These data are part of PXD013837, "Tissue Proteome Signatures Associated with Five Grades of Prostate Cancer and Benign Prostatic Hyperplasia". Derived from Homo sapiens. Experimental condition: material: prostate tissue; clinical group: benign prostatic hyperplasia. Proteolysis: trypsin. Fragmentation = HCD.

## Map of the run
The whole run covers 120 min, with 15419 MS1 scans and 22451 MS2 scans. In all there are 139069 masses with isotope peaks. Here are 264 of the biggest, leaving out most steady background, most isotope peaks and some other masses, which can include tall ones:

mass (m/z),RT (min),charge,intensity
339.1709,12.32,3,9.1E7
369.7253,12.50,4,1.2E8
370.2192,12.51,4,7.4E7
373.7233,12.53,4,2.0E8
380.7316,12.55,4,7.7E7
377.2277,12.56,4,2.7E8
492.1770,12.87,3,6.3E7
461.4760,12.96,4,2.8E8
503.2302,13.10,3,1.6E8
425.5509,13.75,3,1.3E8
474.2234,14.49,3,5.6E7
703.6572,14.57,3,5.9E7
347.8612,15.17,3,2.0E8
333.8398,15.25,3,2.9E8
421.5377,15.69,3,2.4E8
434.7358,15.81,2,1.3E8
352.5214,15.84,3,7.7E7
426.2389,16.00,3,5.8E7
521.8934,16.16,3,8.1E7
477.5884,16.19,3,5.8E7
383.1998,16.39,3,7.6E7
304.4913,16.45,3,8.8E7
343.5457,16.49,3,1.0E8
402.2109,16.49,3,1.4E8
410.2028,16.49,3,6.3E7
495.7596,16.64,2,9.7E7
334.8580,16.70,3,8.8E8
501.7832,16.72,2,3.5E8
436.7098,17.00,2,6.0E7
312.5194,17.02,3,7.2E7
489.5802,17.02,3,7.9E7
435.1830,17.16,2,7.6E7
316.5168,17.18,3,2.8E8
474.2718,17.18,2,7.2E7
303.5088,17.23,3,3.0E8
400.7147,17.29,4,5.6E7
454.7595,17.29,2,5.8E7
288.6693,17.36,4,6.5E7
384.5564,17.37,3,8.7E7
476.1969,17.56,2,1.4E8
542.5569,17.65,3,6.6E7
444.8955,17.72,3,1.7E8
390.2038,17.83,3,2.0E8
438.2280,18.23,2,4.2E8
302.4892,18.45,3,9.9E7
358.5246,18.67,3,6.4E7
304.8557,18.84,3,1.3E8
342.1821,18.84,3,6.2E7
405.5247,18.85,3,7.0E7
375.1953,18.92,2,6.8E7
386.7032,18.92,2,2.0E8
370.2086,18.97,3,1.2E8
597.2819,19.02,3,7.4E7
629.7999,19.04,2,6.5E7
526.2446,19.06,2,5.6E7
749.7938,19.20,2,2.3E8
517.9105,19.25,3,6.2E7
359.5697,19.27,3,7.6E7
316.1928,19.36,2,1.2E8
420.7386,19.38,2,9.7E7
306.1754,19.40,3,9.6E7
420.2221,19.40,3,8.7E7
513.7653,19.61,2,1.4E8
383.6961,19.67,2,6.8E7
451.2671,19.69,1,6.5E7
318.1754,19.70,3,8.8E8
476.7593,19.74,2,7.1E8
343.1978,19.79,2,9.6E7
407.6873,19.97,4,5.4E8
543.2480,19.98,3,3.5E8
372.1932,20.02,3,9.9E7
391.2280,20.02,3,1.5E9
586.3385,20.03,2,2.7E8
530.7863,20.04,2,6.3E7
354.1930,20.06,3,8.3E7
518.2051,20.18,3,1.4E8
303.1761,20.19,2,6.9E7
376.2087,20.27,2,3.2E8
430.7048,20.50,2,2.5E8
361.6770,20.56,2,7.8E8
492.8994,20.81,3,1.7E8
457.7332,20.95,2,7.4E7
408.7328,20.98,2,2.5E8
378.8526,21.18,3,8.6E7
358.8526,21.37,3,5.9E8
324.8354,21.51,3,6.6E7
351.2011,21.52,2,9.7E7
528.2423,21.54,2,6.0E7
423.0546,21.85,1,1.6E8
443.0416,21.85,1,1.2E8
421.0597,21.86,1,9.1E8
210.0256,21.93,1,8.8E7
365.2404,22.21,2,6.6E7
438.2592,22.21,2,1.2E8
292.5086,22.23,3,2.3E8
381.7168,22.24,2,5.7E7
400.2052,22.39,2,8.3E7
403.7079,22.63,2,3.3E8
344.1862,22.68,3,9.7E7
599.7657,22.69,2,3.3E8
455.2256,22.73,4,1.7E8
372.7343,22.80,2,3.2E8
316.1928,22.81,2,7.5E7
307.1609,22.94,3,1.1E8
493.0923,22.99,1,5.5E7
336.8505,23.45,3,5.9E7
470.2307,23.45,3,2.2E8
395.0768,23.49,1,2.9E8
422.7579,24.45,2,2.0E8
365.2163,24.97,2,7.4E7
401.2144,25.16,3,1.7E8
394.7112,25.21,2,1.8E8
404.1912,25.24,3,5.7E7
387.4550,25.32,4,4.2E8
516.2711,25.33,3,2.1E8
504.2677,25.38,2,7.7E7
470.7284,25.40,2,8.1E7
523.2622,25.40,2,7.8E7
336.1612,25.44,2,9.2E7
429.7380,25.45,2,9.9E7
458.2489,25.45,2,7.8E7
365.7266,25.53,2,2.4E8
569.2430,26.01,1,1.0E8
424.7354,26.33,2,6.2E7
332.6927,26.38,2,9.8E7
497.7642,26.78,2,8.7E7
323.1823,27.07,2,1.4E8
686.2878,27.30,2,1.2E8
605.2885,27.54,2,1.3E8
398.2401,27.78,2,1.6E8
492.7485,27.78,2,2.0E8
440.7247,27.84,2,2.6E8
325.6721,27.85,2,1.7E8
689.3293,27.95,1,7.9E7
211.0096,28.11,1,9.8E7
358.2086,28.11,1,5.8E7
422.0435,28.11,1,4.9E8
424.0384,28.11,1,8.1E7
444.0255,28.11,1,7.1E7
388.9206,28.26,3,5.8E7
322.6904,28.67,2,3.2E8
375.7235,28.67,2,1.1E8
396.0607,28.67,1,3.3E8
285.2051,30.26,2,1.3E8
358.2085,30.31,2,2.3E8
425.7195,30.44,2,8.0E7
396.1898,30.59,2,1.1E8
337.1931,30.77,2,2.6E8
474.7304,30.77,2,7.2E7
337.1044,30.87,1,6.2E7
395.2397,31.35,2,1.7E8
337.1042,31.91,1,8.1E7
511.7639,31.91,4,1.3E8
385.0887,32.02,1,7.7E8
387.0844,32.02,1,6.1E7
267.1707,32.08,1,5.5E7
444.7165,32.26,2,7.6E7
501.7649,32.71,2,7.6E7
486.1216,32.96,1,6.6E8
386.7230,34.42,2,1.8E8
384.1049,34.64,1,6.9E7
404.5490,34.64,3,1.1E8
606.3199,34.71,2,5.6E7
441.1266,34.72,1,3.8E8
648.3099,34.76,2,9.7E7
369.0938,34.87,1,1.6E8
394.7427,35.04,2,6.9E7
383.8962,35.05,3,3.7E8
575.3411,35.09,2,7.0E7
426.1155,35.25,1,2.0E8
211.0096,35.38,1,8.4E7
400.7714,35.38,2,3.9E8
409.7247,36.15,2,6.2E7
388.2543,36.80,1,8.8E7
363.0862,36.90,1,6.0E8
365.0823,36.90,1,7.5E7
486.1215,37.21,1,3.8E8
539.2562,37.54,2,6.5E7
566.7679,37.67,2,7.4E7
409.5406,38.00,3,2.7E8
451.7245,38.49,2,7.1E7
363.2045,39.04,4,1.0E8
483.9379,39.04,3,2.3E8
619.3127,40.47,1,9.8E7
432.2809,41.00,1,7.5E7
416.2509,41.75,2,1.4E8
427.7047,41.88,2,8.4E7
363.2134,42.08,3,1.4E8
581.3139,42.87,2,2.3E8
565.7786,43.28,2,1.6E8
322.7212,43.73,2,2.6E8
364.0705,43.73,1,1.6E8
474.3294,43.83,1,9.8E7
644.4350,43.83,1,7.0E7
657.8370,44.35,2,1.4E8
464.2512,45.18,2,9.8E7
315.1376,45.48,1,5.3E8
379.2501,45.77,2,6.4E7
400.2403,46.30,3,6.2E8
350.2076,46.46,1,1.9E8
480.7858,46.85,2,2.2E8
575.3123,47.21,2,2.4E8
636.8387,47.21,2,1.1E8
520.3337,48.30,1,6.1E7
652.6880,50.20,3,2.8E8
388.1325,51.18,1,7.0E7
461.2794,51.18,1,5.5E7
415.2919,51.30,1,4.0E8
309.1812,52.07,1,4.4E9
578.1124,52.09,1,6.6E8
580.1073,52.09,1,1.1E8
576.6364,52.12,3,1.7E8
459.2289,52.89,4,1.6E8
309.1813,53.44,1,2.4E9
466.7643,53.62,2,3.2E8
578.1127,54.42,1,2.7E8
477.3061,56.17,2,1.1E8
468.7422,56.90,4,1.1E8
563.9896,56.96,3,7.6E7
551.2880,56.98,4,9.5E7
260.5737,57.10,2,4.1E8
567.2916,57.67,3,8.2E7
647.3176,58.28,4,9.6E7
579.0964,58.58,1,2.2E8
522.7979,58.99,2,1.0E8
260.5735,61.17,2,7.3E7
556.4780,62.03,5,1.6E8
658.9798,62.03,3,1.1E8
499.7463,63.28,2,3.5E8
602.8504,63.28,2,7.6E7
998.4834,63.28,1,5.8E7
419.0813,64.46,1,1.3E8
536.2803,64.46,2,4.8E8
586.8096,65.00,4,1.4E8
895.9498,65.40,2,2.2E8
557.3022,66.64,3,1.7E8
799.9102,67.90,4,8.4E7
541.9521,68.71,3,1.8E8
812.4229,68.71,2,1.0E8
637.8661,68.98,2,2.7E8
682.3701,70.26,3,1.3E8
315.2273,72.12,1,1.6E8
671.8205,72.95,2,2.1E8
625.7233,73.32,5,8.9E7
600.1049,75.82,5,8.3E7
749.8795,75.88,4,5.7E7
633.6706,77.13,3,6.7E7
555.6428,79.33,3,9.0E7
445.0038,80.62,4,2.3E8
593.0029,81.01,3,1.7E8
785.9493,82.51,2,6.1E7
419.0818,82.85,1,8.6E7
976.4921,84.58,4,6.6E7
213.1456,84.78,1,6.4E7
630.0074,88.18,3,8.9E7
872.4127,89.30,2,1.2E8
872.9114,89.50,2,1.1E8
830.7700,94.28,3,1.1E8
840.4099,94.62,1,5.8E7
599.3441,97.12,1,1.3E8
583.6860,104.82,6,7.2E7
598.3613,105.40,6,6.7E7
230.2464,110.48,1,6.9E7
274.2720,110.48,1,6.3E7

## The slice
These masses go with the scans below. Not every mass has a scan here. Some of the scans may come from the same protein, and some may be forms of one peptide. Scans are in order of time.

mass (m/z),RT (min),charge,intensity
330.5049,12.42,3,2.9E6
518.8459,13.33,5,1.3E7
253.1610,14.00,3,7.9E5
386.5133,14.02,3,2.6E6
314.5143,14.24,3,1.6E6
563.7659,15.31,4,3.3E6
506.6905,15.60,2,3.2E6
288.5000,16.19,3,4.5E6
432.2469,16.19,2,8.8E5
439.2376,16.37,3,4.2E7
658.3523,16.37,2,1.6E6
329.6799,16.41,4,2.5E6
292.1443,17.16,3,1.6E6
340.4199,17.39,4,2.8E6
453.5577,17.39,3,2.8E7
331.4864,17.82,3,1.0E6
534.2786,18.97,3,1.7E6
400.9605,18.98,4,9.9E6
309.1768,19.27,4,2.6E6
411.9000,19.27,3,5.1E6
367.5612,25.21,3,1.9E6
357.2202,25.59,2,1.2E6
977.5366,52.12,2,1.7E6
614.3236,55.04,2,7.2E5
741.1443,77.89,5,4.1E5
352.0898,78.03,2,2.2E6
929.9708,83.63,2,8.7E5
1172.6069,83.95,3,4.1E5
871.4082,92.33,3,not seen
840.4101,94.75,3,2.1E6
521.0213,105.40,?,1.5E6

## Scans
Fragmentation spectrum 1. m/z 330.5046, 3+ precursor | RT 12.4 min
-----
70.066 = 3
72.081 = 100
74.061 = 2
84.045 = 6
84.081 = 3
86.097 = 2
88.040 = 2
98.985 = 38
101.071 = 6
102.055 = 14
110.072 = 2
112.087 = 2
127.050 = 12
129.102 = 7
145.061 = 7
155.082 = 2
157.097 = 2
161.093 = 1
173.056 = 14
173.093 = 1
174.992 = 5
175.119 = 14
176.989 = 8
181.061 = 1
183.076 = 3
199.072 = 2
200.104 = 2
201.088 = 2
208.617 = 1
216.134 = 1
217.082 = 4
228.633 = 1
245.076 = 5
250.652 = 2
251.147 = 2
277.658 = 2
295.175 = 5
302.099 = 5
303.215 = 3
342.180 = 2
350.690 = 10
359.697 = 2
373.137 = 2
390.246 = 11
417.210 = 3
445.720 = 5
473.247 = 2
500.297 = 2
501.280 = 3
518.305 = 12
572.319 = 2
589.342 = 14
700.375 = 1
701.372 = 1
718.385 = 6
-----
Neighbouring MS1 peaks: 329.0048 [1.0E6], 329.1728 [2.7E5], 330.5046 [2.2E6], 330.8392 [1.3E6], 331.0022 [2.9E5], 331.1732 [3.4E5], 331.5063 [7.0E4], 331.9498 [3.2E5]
Marked peaks: y1 175.119, y2 303.215, y3 390.246, y4 518.305, y5 589.342, y5²⁺ 295.175, y6 718.385, y6²⁺ 359.697, y7²⁺ 417.210, y8²⁺ 445.720, b2 157.097, y4-H2O 500.297, y4-NH3 501.280, y4-H2O²⁺ 250.652, y5-NH3 572.319, y6-H2O 700.375, y6-H2O²⁺ 350.690, a2 129.102, internal GD-CO 145.061, internal GD 173.056, internal EA-CO 173.093, internal EA-H2O 183.076, internal AQ 200.104, internal EA 201.088, internal SK 216.134, internal DE-CO 217.082, internal DE 245.076, internal GDE 302.099, internal GDEA 373.137, V immonium 72.081, E-H2O immonium 84.045, K-NH3 immonium 84.081, D immonium 88.040, Q immonium 101.071, E immonium 102.055, R-NH3 immonium 112.087
Sequence: VGDEAQSKR
Reliability: almost certain, 99%
Could also be: nothing close
From: Actin, aortic smooth muscle (ACTA2, P62736) (or a close relative)

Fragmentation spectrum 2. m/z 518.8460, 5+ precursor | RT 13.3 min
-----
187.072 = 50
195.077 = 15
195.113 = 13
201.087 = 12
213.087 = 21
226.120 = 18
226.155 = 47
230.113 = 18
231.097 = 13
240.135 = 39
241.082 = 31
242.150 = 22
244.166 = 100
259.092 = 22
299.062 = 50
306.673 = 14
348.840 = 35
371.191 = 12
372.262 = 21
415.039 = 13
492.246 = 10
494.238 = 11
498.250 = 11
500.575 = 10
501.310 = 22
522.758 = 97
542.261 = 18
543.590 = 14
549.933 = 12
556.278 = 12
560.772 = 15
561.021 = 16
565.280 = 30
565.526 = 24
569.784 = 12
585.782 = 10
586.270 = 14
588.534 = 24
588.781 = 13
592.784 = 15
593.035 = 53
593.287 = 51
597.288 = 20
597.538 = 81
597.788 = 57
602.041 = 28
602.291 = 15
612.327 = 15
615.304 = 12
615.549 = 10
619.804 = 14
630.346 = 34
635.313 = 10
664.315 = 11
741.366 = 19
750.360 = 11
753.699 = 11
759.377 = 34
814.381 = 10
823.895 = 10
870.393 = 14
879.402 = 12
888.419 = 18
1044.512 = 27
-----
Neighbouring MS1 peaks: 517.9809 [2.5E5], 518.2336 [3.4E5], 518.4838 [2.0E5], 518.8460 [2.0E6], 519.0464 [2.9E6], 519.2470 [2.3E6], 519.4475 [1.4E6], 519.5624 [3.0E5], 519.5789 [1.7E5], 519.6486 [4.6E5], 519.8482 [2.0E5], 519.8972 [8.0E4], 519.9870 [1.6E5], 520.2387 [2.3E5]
Marked peaks: y2 244.166, y18²⁺ 870.393, b2 226.120, y2-H2O 226.155
Sequence: QPRGQQRQGGPPAADAAGPDDM(ox)EPK
Reliability: less likely, 25%
Could also be: none of these (more likely than not, 75%)

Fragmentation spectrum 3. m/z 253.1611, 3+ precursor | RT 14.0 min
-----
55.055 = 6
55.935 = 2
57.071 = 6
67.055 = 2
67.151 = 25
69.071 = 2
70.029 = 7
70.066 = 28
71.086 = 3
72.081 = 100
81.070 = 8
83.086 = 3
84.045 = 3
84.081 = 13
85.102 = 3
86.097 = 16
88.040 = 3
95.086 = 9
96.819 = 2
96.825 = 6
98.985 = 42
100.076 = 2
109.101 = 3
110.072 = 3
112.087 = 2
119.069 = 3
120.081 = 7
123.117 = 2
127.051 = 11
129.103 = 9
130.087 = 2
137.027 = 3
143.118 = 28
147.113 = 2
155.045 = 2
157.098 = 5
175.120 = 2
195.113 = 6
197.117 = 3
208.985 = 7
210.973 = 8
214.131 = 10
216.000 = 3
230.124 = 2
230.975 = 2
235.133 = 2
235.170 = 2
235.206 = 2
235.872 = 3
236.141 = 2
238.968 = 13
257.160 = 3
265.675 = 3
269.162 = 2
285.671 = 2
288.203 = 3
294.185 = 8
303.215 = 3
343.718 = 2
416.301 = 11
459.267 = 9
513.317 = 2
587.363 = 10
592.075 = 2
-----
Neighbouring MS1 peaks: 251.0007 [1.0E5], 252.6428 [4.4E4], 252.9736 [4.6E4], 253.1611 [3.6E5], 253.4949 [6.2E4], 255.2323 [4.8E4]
Marked peaks: y1 147.113, y2 303.215, y3 416.301, y4²⁺ 265.675, y5 587.363, y5²⁺ 294.185, y6²⁺ 343.718, y1-H2O 129.103, y1-NH3 130.087, y4-NH3 513.317, y4-NH3²⁺ 257.160, y5-NH3²⁺ 285.671, a2 143.118, V immonium 72.081, K-NH3 immonium 84.081, L/I immonium 86.097, R-NH3 immonium 112.087
Sequence: AVGNLRK
Reliability: almost certain, 99%
Could also be: nothing close
From: Serotransferrin (TF, P02787)

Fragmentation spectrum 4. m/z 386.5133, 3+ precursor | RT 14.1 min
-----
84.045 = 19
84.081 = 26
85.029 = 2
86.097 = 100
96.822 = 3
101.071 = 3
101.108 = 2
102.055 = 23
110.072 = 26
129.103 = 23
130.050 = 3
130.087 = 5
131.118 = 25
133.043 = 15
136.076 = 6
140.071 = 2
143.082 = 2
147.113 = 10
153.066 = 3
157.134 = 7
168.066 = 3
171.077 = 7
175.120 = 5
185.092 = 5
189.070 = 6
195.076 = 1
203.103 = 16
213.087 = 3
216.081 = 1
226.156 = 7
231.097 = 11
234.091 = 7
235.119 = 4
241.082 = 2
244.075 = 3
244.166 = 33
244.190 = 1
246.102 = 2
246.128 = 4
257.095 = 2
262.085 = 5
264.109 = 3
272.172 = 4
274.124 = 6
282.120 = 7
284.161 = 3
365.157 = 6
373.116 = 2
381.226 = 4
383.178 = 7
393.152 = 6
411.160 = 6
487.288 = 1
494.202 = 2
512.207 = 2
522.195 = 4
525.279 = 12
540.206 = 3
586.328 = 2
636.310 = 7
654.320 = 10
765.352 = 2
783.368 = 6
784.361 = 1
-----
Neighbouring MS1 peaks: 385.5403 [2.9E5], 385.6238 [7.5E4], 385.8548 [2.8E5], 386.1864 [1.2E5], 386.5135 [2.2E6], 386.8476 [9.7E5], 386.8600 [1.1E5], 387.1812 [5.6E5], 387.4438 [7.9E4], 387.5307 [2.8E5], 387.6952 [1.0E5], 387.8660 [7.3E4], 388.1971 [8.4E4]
Marked peaks: no assignments
Sequence: no confident match

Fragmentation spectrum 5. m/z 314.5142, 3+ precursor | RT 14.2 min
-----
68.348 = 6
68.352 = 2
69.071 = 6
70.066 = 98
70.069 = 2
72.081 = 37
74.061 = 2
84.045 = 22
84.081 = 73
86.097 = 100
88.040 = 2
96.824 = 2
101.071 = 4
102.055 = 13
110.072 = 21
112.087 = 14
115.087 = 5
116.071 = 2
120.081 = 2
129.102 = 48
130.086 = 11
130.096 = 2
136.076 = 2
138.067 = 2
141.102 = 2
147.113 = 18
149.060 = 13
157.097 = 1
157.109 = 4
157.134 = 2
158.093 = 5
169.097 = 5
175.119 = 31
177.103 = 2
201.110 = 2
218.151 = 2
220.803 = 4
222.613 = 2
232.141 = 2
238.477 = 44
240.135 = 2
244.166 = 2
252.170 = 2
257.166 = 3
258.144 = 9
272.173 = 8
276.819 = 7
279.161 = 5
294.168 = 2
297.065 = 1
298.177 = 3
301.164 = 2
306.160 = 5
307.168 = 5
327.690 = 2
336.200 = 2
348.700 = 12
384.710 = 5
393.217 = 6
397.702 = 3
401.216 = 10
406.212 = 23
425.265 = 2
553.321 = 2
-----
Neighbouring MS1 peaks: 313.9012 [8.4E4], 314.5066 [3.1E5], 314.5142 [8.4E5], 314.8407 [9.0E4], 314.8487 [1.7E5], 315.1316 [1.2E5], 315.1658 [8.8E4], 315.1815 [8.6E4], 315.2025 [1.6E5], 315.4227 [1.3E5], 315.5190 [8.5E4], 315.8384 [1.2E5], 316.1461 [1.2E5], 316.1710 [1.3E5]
Marked peaks: no assignments
Sequence: unknown

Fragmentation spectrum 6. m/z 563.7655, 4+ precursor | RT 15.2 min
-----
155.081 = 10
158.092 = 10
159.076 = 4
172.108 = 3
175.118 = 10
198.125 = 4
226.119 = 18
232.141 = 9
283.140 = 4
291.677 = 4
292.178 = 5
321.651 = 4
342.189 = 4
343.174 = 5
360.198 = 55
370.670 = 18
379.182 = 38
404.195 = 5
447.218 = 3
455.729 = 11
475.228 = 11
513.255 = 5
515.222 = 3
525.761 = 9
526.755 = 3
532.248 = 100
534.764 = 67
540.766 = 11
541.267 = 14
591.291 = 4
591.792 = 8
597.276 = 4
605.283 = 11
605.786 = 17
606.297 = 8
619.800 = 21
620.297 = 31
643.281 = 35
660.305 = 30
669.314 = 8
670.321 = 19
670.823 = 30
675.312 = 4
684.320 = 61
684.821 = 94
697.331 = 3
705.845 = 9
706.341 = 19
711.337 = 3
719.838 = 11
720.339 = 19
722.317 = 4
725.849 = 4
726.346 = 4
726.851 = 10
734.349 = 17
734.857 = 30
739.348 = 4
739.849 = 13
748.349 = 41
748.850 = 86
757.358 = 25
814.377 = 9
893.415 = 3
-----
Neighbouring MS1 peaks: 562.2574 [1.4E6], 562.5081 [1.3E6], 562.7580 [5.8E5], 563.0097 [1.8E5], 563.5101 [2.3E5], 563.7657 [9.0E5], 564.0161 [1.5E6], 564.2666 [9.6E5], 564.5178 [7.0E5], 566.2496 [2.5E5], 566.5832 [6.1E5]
Marked peaks: y1 175.118, y2 232.141, y3 360.198, y4 475.228, y5 532.248, y6 660.305, y7 757.358, y7²⁺ 379.182, y8 814.377, b2 159.076, b11²⁺ 534.764, b12²⁺ 591.291, b13²⁺ 619.800, b14²⁺ 684.320, b15²⁺ 719.838, b16²⁺ 748.349, y1-NH3 158.092, y3-H2O 342.189, y3-NH3 343.174, y5-NH3 515.222, y6-NH3 643.281, y6-H2O²⁺ 321.651, y7-H2O 739.348, y7-NH3²⁺ 370.670, b11-H2O²⁺ 525.761, b14-H2O²⁺ 675.312, internal GP 155.081, internal PQ-CO 198.125, internal PQ 226.119, internal GPQ 283.140, b13²⁺ 13C 620.297, b14²⁺ 13C 684.821
Sequence: GTP(ox)GTRGPRGDP(ox)GEAGPQGDQGR
Reliability: more likely than not, 70%
Could also be: none of these (less likely, 30%)
From: Collagen alpha-1(VI) chain (COL6A1, P12109), if the peptide is right

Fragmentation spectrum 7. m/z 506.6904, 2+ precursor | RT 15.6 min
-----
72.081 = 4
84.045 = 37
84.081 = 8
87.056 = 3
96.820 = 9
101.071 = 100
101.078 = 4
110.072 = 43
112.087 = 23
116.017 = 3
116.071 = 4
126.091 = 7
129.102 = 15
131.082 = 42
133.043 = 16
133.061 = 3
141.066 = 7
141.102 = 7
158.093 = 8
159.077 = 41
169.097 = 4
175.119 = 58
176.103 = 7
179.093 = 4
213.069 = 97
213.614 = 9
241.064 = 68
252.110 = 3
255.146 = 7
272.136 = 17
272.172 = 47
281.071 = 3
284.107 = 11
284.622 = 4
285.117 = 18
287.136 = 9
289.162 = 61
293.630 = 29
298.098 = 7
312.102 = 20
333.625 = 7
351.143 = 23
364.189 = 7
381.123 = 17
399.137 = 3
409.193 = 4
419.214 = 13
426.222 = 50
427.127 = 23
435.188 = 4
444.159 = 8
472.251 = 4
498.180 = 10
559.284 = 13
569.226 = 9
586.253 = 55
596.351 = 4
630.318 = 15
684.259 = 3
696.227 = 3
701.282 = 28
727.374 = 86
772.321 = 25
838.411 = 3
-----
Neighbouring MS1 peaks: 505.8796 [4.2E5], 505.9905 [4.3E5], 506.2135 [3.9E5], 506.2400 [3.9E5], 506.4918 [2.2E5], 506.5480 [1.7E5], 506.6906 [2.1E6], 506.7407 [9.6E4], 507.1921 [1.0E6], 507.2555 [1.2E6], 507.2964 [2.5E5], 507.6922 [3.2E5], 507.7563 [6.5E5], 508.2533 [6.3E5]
Marked peaks: y1 175.119, y2 289.162, y3 426.222, y4 586.253, y4²⁺ 293.630, y5 701.282, y5²⁺ 351.143, y6 772.321, y7²⁺ 435.188, b2 241.064, b3 312.102, b4 427.127, y1-NH3 158.093, y2-NH3 272.136, y3-NH3 409.193, y4-NH3 569.226, y4-NH3²⁺ 285.117, y5-NH3 684.259, a1 116.017, a2 213.069, a3 284.107, precursor-NH3²⁺ 498.180, internal PA-CO 141.102, internal PA 169.097, internal HN 252.110, internal C(cam)H 298.098, N immonium 87.056, H immonium 110.072, R-NH3 immonium 112.087, C(cam) immonium 133.043
Sequence: C(pyrocam)PADC(cam)HNR
Reliability: highly likely, 90%
Could also be: nothing close
From: Tenascin (TNC, P24821)

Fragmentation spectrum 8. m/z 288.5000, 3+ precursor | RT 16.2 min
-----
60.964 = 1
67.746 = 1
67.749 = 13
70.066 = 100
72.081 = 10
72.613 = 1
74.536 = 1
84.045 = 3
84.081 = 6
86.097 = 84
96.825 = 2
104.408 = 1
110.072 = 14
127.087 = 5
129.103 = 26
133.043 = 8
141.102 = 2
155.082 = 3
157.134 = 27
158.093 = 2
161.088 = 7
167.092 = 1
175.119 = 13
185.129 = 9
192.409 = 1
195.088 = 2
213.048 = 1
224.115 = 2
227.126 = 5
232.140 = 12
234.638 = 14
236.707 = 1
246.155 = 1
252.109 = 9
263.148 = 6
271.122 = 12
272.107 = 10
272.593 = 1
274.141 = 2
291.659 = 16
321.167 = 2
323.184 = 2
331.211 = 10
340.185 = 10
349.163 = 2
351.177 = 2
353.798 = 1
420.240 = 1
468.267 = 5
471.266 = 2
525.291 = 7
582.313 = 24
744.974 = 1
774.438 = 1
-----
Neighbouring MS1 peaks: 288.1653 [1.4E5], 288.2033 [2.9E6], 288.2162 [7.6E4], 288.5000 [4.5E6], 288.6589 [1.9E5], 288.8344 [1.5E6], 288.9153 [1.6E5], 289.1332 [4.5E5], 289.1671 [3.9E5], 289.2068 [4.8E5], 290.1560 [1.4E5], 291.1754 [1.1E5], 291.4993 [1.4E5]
Marked peaks: y1 175.119, y2 232.140, y3 331.211, y4 468.267, y4²⁺ 234.638, y5 525.291, y5²⁺ 263.148, y6 582.313, y6²⁺ 291.659, y7²⁺ 340.185, y7³⁺ 227.126, b2 185.129, y1-NH3 158.093, a2 157.134, internal PG-CO 127.087, internal PG 155.082, internal GH-CO 167.092, internal GH 195.088, internal GGH 252.109, internal PGGH 349.163, internal GGHV 351.177, P immonium 70.066, V immonium 72.081, L/I immonium 86.097, H immonium 110.072
Sequence: LAPGGHVGR
Reliability: almost certain, 99%
Could also be: nothing close
From: Large ribosomal subunit protein uL4 (RPL4, P36578)

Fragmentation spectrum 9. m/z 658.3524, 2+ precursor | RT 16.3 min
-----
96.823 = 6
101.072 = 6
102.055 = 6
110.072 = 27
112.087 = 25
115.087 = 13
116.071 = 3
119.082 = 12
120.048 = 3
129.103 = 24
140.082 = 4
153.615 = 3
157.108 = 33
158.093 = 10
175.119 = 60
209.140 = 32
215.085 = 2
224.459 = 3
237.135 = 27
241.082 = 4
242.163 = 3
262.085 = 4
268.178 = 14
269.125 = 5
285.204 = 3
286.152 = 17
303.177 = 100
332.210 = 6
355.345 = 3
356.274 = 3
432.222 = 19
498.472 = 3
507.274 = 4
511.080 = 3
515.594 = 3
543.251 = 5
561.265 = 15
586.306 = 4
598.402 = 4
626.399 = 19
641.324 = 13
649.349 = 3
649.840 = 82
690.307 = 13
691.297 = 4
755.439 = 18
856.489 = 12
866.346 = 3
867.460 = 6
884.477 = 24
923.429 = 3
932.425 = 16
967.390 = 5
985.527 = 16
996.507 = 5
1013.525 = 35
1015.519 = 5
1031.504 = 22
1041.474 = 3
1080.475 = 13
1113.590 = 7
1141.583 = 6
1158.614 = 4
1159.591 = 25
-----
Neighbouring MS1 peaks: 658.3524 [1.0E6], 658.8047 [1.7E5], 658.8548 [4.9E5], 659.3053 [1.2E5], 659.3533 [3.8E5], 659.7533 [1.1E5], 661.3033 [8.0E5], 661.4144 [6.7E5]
Marked peaks: y1 175.119, y2 303.177, y3 432.222, y4 561.265, y5 690.307, y7 932.425, y8 1031.504, y9 1159.591, b2 285.204, b5 626.399, b6 755.439, b7 884.477, b8 1013.525, b8²⁺ 507.274, b9 1141.583, y1-H2O 157.108, y1-NH3 158.093, y2-NH3 286.152, y4-H2O 543.251, b2-NH3 268.178, b7-NH3 867.460, b8-NH3 996.507, a3 356.274, a5 598.402, a7 856.489, a8 985.527, a9 1113.590, precursor-H2O²⁺ 649.349, precursor-NH3²⁺ 649.840, Q immonium 101.072, E immonium 102.055, R-NH3 immonium 112.087
Sequence: RKVLEEEEQR
Reliability: almost certain, 99%
Could also be: nothing close
From: Caldesmon (CALD1, Q05682)

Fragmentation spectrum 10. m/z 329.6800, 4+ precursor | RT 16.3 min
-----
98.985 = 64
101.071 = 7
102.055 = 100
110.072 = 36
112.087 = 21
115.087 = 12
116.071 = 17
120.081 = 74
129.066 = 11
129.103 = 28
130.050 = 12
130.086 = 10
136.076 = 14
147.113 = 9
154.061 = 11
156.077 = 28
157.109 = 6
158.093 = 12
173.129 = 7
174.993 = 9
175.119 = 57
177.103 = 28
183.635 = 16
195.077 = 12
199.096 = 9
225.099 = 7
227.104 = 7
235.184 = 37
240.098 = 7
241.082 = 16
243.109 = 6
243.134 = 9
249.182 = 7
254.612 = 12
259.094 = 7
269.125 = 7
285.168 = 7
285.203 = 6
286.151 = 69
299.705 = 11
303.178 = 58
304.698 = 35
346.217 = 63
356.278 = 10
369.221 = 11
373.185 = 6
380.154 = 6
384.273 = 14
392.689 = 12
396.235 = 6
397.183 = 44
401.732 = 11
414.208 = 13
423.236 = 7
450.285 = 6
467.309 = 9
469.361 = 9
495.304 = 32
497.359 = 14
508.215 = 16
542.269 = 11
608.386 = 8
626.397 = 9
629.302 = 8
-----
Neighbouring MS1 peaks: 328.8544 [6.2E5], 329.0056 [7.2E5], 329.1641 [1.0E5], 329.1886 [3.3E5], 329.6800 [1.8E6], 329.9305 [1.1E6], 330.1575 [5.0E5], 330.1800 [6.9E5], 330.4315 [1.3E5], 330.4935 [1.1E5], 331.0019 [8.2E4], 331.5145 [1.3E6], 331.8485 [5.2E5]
Same neutral mass as scan 9, in a different charge state and at about the same time. Shared peaks include that scan's b2, b5, y1 and y2.
Marked peaks: y1 175.119, y2 303.178, b2 285.203, b3 384.273, b4 497.359, b4²⁺ 249.182, b5 626.397, y1-H2O 157.109, y1-NH3 158.093, y2-H2O 285.168, y2-NH3 286.151, y3-H2O 414.208, b3-H2O²⁺ 183.635, b5-H2O 608.386, b5-H2O²⁺ 304.698, b6-H2O²⁺ 369.221, a3 356.278, a4 469.361, Q immonium 101.071, E immonium 102.055, R-NH3 immonium 112.087
Sequence: RKVLEEEEQR
Reliability: almost certain, 99%
Could also be: nothing close
From: Caldesmon (CALD1, Q05682)

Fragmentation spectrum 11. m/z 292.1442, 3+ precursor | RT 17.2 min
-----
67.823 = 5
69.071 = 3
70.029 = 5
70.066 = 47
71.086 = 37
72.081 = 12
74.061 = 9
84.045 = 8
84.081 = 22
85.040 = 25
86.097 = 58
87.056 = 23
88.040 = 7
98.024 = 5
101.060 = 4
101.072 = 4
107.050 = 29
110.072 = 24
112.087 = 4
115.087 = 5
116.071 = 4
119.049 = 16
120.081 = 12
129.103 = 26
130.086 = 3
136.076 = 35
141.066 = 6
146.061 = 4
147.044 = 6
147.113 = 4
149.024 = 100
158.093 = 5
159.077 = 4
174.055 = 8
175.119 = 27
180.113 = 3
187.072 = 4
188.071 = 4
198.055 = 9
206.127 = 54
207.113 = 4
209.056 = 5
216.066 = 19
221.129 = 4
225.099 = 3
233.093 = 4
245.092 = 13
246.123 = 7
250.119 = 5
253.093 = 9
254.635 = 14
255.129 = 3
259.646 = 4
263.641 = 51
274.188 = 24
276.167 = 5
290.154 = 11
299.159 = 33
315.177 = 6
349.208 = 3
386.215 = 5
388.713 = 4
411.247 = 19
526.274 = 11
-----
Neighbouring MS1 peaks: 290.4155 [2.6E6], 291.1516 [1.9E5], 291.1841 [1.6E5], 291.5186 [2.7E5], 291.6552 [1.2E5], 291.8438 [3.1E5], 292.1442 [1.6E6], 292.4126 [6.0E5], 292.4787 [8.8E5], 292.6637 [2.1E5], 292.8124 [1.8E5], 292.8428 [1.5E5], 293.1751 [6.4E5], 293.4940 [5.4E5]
Marked peaks: y1 175.119, y2 274.188, y3 411.247, y3²⁺ 206.127, y4 526.274, y4²⁺ 263.641, y5²⁺ 299.159, y1-NH3 158.093, y4-H2O²⁺ 254.635, y4-NH3²⁺ 255.129, y5-H2O²⁺ 290.154, a1 87.056, a2 250.119, V immonium 72.081, D immonium 88.040, H immonium 110.072, R-NH3 immonium 112.087, Y immonium 136.076
Sequence: NYADHVR
Reliability: almost certain, 98%
Could also be: nothing close
From: Oxaloacetate tautomerase FAHD1, mitochondrial (FAHD1, Q6P587)

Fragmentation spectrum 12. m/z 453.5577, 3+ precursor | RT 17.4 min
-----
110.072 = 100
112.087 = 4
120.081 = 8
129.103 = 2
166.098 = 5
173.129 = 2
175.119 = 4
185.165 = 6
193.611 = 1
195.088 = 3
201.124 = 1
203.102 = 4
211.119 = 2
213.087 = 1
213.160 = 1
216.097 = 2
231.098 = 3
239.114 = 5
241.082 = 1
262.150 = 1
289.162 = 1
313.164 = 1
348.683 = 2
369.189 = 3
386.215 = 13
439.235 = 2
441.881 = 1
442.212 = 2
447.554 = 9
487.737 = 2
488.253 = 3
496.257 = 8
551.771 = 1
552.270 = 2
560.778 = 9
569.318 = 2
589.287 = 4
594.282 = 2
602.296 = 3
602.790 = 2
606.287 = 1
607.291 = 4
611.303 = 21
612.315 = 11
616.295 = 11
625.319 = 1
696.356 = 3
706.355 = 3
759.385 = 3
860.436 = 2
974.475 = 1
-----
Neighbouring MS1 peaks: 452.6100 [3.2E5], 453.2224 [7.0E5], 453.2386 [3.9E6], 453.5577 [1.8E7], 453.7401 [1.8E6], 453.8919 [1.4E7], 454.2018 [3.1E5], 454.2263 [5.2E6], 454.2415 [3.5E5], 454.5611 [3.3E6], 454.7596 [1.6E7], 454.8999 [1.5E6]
Marked peaks: y1 175.119, y3 289.162, y4 386.215, y4²⁺ 193.611, y8²⁺ 439.235, y9²⁺ 496.257, y10²⁺ 560.778, y11²⁺ 611.303, b2 239.114, y4-NH3 369.189, y7-NH3 759.385, y8-NH3 860.436, y9-NH3 974.475, y10-H2O²⁺ 551.771, y10-NH3²⁺ 552.270, y11-H2O²⁺ 602.296, y11-NH3²⁺ 602.790, a2 211.119, precursor-H2O³⁺ 447.554, internal TE-CO 203.102, internal TE-H2O 213.087, internal NT 216.097, internal TE 231.098, H immonium 110.072, R-NH3 immonium 112.087, F immonium 120.081
Sequence: HTENTFSRPGGR
Reliability: almost certain, 99%
Could also be: nothing close
From: Caldesmon (CALD1, Q05682)

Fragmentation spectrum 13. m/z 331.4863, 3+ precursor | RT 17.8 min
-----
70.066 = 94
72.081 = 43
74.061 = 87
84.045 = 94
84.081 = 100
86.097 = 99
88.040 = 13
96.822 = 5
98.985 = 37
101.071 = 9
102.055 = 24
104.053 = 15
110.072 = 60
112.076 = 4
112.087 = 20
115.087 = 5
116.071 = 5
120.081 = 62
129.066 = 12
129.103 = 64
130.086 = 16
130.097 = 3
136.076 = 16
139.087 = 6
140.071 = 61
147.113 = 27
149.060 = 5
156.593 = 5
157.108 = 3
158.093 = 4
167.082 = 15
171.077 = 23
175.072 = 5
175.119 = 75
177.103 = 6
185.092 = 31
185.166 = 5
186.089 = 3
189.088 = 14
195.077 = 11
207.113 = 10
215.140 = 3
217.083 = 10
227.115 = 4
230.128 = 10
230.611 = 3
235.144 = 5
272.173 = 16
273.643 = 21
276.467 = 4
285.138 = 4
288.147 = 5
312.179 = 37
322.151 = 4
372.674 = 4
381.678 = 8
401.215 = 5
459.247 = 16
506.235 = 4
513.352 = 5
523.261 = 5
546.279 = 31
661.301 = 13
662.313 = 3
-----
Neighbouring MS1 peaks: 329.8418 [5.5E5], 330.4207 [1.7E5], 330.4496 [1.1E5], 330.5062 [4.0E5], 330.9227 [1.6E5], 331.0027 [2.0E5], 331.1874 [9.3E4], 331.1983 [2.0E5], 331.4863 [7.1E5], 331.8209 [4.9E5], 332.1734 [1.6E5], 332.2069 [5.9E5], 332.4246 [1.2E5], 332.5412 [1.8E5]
Marked peaks: y1 175.119, y2 312.179, y2²⁺ 156.593, y3 459.247, y3²⁺ 230.128, y4 546.279, y4²⁺ 273.643, y5 661.301, y6²⁺ 381.678, y1-H2O 157.108, y1-NH3 158.093, y5-H2O²⁺ 322.151, y6-H2O²⁺ 372.674, a1 102.055, T immonium 74.061, E-H2O immonium 84.045, D immonium 88.040, H immonium 110.072, R-NH3 immonium 112.087, F immonium 120.081
Sequence: ETTDSFHR
Reliability: almost certain, 99%
Could also be: nothing close
From: Di-N-acetylchitobiase (CTBS, Q01459)

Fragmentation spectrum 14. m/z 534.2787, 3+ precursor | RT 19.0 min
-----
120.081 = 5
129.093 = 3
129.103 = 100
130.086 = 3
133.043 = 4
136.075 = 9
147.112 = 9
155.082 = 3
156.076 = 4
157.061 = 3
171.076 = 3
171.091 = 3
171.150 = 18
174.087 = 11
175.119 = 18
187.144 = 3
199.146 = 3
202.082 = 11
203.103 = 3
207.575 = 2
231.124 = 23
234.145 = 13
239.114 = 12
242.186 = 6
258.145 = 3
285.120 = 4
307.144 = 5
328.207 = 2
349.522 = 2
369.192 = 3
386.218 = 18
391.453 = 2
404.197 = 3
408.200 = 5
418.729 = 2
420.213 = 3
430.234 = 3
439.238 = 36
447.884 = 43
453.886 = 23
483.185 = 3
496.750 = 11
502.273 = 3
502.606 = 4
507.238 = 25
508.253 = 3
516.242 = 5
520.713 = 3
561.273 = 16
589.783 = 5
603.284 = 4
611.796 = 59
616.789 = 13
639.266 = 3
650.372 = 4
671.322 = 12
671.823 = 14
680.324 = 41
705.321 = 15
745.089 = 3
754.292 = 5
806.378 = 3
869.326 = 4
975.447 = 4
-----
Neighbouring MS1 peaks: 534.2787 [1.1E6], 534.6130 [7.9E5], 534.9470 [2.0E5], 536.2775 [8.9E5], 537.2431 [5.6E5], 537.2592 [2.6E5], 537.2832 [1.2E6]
Relative to scan 12, this peptide measures about 242.16 Da heavier. Shared peaks include that scan's y1, y4 and y8²⁺.
Marked peaks: y1 175.119, y4 386.218, y8²⁺ 439.238, y9²⁺ 496.750, y10²⁺ 561.273, y11²⁺ 611.796, y11³⁺ 408.200, y12²⁺ 680.324, y12³⁺ 453.886, b2 242.186, y4-NH3 369.192, y8-H2O²⁺ 430.234, y11-NH3²⁺ 603.284, y12-H2O²⁺ 671.322, internal HTEN(deam) 483.185, F immonium 120.081, y12-H2O²⁺ 13C 671.823
Sequence: LKHTEN(deam)TFSRPGGR
Reliability: almost certain, 98%
Could also be: nothing close
From: Caldesmon (CALD1, Q05682)

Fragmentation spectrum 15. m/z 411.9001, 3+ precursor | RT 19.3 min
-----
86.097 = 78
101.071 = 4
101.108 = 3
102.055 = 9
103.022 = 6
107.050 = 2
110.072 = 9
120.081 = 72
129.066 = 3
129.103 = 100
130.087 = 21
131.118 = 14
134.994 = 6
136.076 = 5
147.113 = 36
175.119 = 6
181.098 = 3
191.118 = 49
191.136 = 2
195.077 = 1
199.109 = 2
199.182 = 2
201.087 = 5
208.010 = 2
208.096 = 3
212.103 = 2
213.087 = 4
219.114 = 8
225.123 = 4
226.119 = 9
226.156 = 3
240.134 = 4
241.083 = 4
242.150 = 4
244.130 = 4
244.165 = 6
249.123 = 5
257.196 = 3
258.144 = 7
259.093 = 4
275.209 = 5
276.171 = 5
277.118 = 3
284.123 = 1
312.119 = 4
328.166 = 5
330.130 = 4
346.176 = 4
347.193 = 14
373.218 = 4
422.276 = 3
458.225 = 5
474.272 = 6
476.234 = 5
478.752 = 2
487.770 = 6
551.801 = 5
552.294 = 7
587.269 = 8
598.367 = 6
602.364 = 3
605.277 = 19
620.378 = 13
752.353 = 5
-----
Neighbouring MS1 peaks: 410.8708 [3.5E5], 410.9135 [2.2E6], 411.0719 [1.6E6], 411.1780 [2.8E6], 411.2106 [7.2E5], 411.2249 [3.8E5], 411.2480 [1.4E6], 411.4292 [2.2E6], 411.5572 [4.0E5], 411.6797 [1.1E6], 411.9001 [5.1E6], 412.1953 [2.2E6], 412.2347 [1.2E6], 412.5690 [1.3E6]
Marked peaks: y1 147.113, y2 275.209, y3 422.276, y5 620.378, b2 242.150, y1-H2O 129.103, y1-NH3 130.087, y2-H2O 257.196, y5-H2O 602.364, y8-H2O²⁺ 487.770, y9-H2O²⁺ 551.801, y9-NH3²⁺ 552.294, b2-NH3 225.123, internal PTF-H2O 328.166, internal PTF 346.176, internal KPTF 474.272, L/I immonium 86.097, Q immonium 101.071, K immonium 101.108, E immonium 102.055, F immonium 120.081
Sequence: LQEDKPTFKK
Reliability: almost certain, 98%
Could also be: nothing close
From: Caldesmon (CALD1, Q05682)

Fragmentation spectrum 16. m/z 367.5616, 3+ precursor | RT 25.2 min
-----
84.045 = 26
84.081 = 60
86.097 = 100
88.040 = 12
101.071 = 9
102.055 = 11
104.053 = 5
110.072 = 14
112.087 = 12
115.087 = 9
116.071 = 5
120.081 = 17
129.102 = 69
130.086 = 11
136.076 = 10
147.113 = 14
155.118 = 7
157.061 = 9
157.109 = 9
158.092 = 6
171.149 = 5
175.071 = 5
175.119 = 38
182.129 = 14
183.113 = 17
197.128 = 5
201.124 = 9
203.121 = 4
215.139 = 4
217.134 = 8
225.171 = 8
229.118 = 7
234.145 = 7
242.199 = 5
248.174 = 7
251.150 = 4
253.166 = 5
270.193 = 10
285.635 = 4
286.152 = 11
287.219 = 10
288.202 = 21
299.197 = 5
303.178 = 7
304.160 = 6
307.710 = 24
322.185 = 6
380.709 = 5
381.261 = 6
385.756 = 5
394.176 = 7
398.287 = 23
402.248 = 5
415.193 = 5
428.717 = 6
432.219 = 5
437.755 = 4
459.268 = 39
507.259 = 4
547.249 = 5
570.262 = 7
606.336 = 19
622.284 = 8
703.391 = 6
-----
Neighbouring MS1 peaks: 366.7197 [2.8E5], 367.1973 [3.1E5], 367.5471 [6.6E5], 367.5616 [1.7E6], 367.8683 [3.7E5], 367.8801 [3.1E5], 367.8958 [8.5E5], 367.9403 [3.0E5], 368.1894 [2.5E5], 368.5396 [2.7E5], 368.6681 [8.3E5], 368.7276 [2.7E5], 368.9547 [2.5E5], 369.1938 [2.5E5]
Marked peaks: y1 175.119, y2 303.178, y3 402.248, y4 459.268, y5 606.336, y6 703.391, b2 270.193, b3 398.287, b4²⁺ 248.174, y1-H2O 157.109, y1-NH3 158.092, y2-NH3 286.152, b2-NH3 253.166, b3-NH3 381.261, a2 242.199, Q-NH3 immonium 84.045, K-NH3 immonium 84.081, L/I immonium 86.097, Q immonium 101.071, R-NH3 immonium 112.087, F immonium 120.081
Sequence: RLKPFGVQR
Reliability: almost certain, 99%
Could also be: nothing close
From: Glyoxylate reductase/hydroxypyruvate reductase (GRHPR, Q9UBQ7)

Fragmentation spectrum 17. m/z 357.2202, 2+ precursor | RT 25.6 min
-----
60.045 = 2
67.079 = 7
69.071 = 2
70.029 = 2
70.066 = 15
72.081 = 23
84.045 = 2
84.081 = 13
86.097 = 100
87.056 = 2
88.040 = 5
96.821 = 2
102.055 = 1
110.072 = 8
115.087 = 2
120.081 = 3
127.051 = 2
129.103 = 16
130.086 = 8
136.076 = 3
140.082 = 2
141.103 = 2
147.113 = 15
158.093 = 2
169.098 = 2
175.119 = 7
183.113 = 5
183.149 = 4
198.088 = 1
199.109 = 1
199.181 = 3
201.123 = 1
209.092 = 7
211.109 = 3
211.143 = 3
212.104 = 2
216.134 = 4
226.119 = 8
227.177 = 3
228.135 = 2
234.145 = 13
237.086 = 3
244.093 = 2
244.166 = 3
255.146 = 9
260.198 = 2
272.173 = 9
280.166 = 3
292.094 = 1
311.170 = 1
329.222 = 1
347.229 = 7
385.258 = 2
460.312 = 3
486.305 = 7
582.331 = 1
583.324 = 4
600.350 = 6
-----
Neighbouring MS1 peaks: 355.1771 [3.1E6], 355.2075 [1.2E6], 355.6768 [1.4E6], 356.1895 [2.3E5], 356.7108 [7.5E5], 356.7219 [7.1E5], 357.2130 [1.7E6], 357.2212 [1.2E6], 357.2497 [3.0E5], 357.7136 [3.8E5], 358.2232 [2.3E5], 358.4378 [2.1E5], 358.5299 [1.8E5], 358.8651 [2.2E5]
Marked peaks: y1 175.119, y2 272.173, y3 385.258, b2 201.123, y1-NH3 158.093, y2-NH3 255.146, b2-H2O 183.113, b4-H2O 311.170, internal LP-CO 183.149, internal LP 211.143, internal VGA 228.135, P immonium 70.066, V immonium 72.081, L/I immonium 86.097
Sequence: TVGALPR
Reliability: highly likely, 90%
Could also be: nothing close
From: tRNA-splicing endonuclease subunit Sen34 (TSEN34, Q9BSV6)

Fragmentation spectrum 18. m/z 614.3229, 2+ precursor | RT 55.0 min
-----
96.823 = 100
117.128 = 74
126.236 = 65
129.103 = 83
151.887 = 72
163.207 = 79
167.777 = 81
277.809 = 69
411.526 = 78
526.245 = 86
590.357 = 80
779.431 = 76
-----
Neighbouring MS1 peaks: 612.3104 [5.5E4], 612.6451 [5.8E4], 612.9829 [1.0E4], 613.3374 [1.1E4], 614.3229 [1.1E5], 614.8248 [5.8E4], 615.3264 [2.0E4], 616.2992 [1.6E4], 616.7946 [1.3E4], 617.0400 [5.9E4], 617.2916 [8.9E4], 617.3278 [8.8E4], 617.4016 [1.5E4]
Marked peaks: no assignments
Sequence: no peptide assigned

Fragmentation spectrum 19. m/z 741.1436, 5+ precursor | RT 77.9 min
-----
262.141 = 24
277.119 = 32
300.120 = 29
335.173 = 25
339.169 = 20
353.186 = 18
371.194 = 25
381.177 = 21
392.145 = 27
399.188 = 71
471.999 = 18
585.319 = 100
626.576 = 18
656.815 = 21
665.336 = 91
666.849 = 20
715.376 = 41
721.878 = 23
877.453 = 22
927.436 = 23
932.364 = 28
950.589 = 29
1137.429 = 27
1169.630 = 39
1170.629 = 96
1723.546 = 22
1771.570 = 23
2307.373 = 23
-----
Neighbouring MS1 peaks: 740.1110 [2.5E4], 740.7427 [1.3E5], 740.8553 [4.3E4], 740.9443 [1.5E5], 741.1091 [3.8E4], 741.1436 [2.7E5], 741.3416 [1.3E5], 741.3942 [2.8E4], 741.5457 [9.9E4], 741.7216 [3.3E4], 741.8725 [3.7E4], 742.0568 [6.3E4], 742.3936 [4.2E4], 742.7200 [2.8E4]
Marked peaks: y2 262.141, y10 1169.630, y10²⁺ 585.319, y11²⁺ 665.336, y12²⁺ 721.878, y11-NH3²⁺ 656.815, b3-H2O 300.120, b4-H2O 399.188, internal FE 277.119, internal FED 392.145, y10 13C 1170.629
Sequence: ESTVFEDLSDEAERDEYELLC(cam)PDNTRKPVDK via the M+2 peak
Reliability: about even, 60%
Could also be: none of these (about even, 40%)
From: Lactotransferrin (LTF, P02788), if the peptide is right

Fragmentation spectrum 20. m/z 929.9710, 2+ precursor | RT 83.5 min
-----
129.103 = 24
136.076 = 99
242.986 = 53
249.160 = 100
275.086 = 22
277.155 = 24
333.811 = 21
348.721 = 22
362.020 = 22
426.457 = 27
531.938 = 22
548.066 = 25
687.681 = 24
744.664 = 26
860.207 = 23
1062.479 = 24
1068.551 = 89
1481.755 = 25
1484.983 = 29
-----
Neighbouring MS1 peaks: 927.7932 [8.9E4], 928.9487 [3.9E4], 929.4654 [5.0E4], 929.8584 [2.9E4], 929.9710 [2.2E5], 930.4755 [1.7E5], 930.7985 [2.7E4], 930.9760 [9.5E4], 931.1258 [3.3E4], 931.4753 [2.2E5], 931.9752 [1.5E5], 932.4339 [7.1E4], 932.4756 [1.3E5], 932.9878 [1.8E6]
Marked peaks: y9 1068.551, y13 1481.755, b2 277.155, a2 249.160, Y immonium 136.076
Sequence: YITGDQLGALYQDFVR
Reliability: about even, 60%
Could also be: none of these (about even, 40%)
From: Gamma-enolase (ENO2, P09104), if the peptide is right

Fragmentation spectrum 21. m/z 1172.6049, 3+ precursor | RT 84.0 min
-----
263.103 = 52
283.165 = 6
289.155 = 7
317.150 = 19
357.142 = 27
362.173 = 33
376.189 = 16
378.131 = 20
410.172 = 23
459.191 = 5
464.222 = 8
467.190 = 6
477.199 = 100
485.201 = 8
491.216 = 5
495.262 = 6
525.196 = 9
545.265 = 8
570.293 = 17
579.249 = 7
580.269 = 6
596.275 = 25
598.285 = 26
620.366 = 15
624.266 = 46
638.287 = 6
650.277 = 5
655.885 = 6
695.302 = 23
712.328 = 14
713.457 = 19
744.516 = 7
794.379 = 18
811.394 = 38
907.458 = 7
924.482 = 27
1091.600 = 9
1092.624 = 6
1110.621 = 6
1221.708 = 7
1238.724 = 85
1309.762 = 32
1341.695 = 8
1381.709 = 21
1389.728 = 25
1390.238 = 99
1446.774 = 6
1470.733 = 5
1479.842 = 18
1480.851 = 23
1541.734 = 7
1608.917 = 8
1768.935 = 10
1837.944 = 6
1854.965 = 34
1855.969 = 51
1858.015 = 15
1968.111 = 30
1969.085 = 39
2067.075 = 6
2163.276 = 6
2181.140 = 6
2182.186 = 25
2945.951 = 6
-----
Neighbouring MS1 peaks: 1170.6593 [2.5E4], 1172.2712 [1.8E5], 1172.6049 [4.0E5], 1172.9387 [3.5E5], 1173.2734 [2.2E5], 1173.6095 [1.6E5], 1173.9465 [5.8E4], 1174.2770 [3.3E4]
Marked peaks: y7 713.457, y12 1238.724, y13 1309.762, y15 1479.842, y16 1608.917, y17 1768.935, y18 1855.969, y19 1969.085, y21 2182.186, y21²⁺ 1091.600, y26²⁺ 1341.695, y27²⁺ 1390.238, y28²⁺ 1446.774, b3 362.173, b4 477.199, b5 624.266, y12-NH3 1221.708, y18-H2O 1837.944, y27-NH3²⁺ 1381.709, b4-H2O 459.191, a5 596.275, internal FD 263.103, internal PGSD 357.142, internal DFI 376.189, internal FDF 410.172, internal PGSDQ 485.201, internal PGSDQL 598.285, y15 13C 1480.851
Sequence: DVFDFIPGSDQLNVISC(cam)Q(deam)GLAPSQGRPGLSLVK
Reliability: less likely, 30%
Could also be: none of these (more likely than not, 70%)
From: Collagen alpha-1(VI) chain (COL6A1, P12109), if the peptide is right

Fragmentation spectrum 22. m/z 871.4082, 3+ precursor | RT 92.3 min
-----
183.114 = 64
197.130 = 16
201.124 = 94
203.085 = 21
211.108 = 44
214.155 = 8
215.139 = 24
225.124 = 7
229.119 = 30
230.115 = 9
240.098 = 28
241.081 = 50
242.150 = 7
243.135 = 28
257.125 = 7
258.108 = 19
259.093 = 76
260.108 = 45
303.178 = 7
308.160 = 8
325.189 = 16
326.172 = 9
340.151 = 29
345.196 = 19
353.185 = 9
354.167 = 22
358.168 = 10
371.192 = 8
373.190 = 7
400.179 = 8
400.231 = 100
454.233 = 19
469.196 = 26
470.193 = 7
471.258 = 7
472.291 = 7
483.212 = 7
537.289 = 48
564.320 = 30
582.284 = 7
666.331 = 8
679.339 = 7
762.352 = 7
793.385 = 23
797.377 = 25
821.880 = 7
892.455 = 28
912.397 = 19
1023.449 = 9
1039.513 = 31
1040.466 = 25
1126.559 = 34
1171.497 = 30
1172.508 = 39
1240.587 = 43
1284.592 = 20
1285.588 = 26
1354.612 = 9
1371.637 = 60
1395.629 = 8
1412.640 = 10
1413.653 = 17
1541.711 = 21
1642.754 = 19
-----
Marked peaks: y2 303.178, y3 400.231, y4 537.289, y5 666.331, y6 797.377, y7 912.397, y8 1040.466, y9 1171.497, y10 1284.592, y11 1412.640, y12 1541.711, y13 1642.754, y13²⁺ 821.880, b2 229.119, y8-NH3 1023.449, y11-NH3 1395.629, y12-H2O²⁺ 762.352, b2-H2O 211.108, b3-H2O 340.151, b4-H2O 469.196, b5-H2O 582.284, a2 201.124, internal LEQ-H2O 353.185, internal LEQ 371.192, internal QLM 373.190, y9 13C 1172.508, y10 13C 1285.588
Sequence: EVEELEQLTQ(deam)QLMQDMEHPQR
Reliability: about even, 40%
Could also be: EVEELEQLTQQLMQDMEHPQR via the M+1 peak (less likely, 35%); EVEELEQLTQQ(deam)LMQDMEHPQR (less likely, 20%)
From: Zyxin (ZYX, Q15942)

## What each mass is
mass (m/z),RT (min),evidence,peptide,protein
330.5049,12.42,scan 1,VGDEAQSKR,ACTA2 (or a close relative)
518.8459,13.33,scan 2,QPRGQQRQGGPPAADAAGPDDM(ox)EPK (only a guess),-
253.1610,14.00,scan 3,AVGNLRK,TF
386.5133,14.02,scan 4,unknown,-
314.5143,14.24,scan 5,unknown,-
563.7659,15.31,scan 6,GTP(ox)GTRGPRGDP(ox)GEAGPQGDQGR (uncertain),"COL6A1, if the peptide is right"
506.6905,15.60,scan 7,C(pyrocam)PADC(cam)HNR,TNC
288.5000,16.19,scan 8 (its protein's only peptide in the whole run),LAPGGHVGR,RPL4 (rests on one peptide)
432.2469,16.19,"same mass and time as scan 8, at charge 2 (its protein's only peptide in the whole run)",LAPGGHVGR,RPL4 (rests on one peptide)
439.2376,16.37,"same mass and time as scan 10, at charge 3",RKVLEEEEQR,CALD1
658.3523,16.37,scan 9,RKVLEEEEQR,CALD1
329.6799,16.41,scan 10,RKVLEEEEQR,CALD1
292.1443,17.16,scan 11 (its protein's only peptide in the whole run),NYADHVR,FAHD1 (rests on one peptide)
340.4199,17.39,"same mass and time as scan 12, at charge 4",HTENTFSRPGGR,CALD1
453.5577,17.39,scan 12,HTENTFSRPGGR,CALD1
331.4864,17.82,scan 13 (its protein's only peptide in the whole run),ETTDSFHR,CTBS (rests on one peptide)
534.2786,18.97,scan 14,LKHTEN(deam)TFSRPGGR,CALD1
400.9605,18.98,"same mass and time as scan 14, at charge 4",LKHTEN(deam)TFSRPGGR,CALD1
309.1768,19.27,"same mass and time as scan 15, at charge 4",LQEDKPTFKK,CALD1
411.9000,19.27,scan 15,LQEDKPTFKK,CALD1
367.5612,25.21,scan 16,RLKPFGVQR,GRHPR
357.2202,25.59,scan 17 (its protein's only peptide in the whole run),TVGALPR,TSEN34 (rests on one peptide)
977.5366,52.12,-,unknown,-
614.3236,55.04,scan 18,unknown,-
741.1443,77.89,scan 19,ESTVFEDLSDEAERDEYELLC(cam)PDNTRKPVDK via the M+2 peak (uncertain),"LTF, if the peptide is right"
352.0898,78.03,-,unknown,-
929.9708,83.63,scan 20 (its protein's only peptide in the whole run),YITGDQLGALYQDFVR (uncertain),"ENO2, if the peptide is right (rests on one peptide)"
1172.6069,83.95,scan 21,DVFDFIPGSDQLNVISC(cam)Q(deam)GLAPSQGRPGLSLVK (only a guess),"COL6A1, if the peptide is right"
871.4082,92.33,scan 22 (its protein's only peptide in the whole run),EVEELEQLTQ(deam)QLMQDMEHPQR (modification uncertain),ZYX (rests on one peptide)
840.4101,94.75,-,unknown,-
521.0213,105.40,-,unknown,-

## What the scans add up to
- Scans 9, 10, 12, 14 and 15: 4 peptides of Caldesmon (CALD1, Q05682). These scans cover residues 451-460, 503-516 and 576-585 of its 793 residues.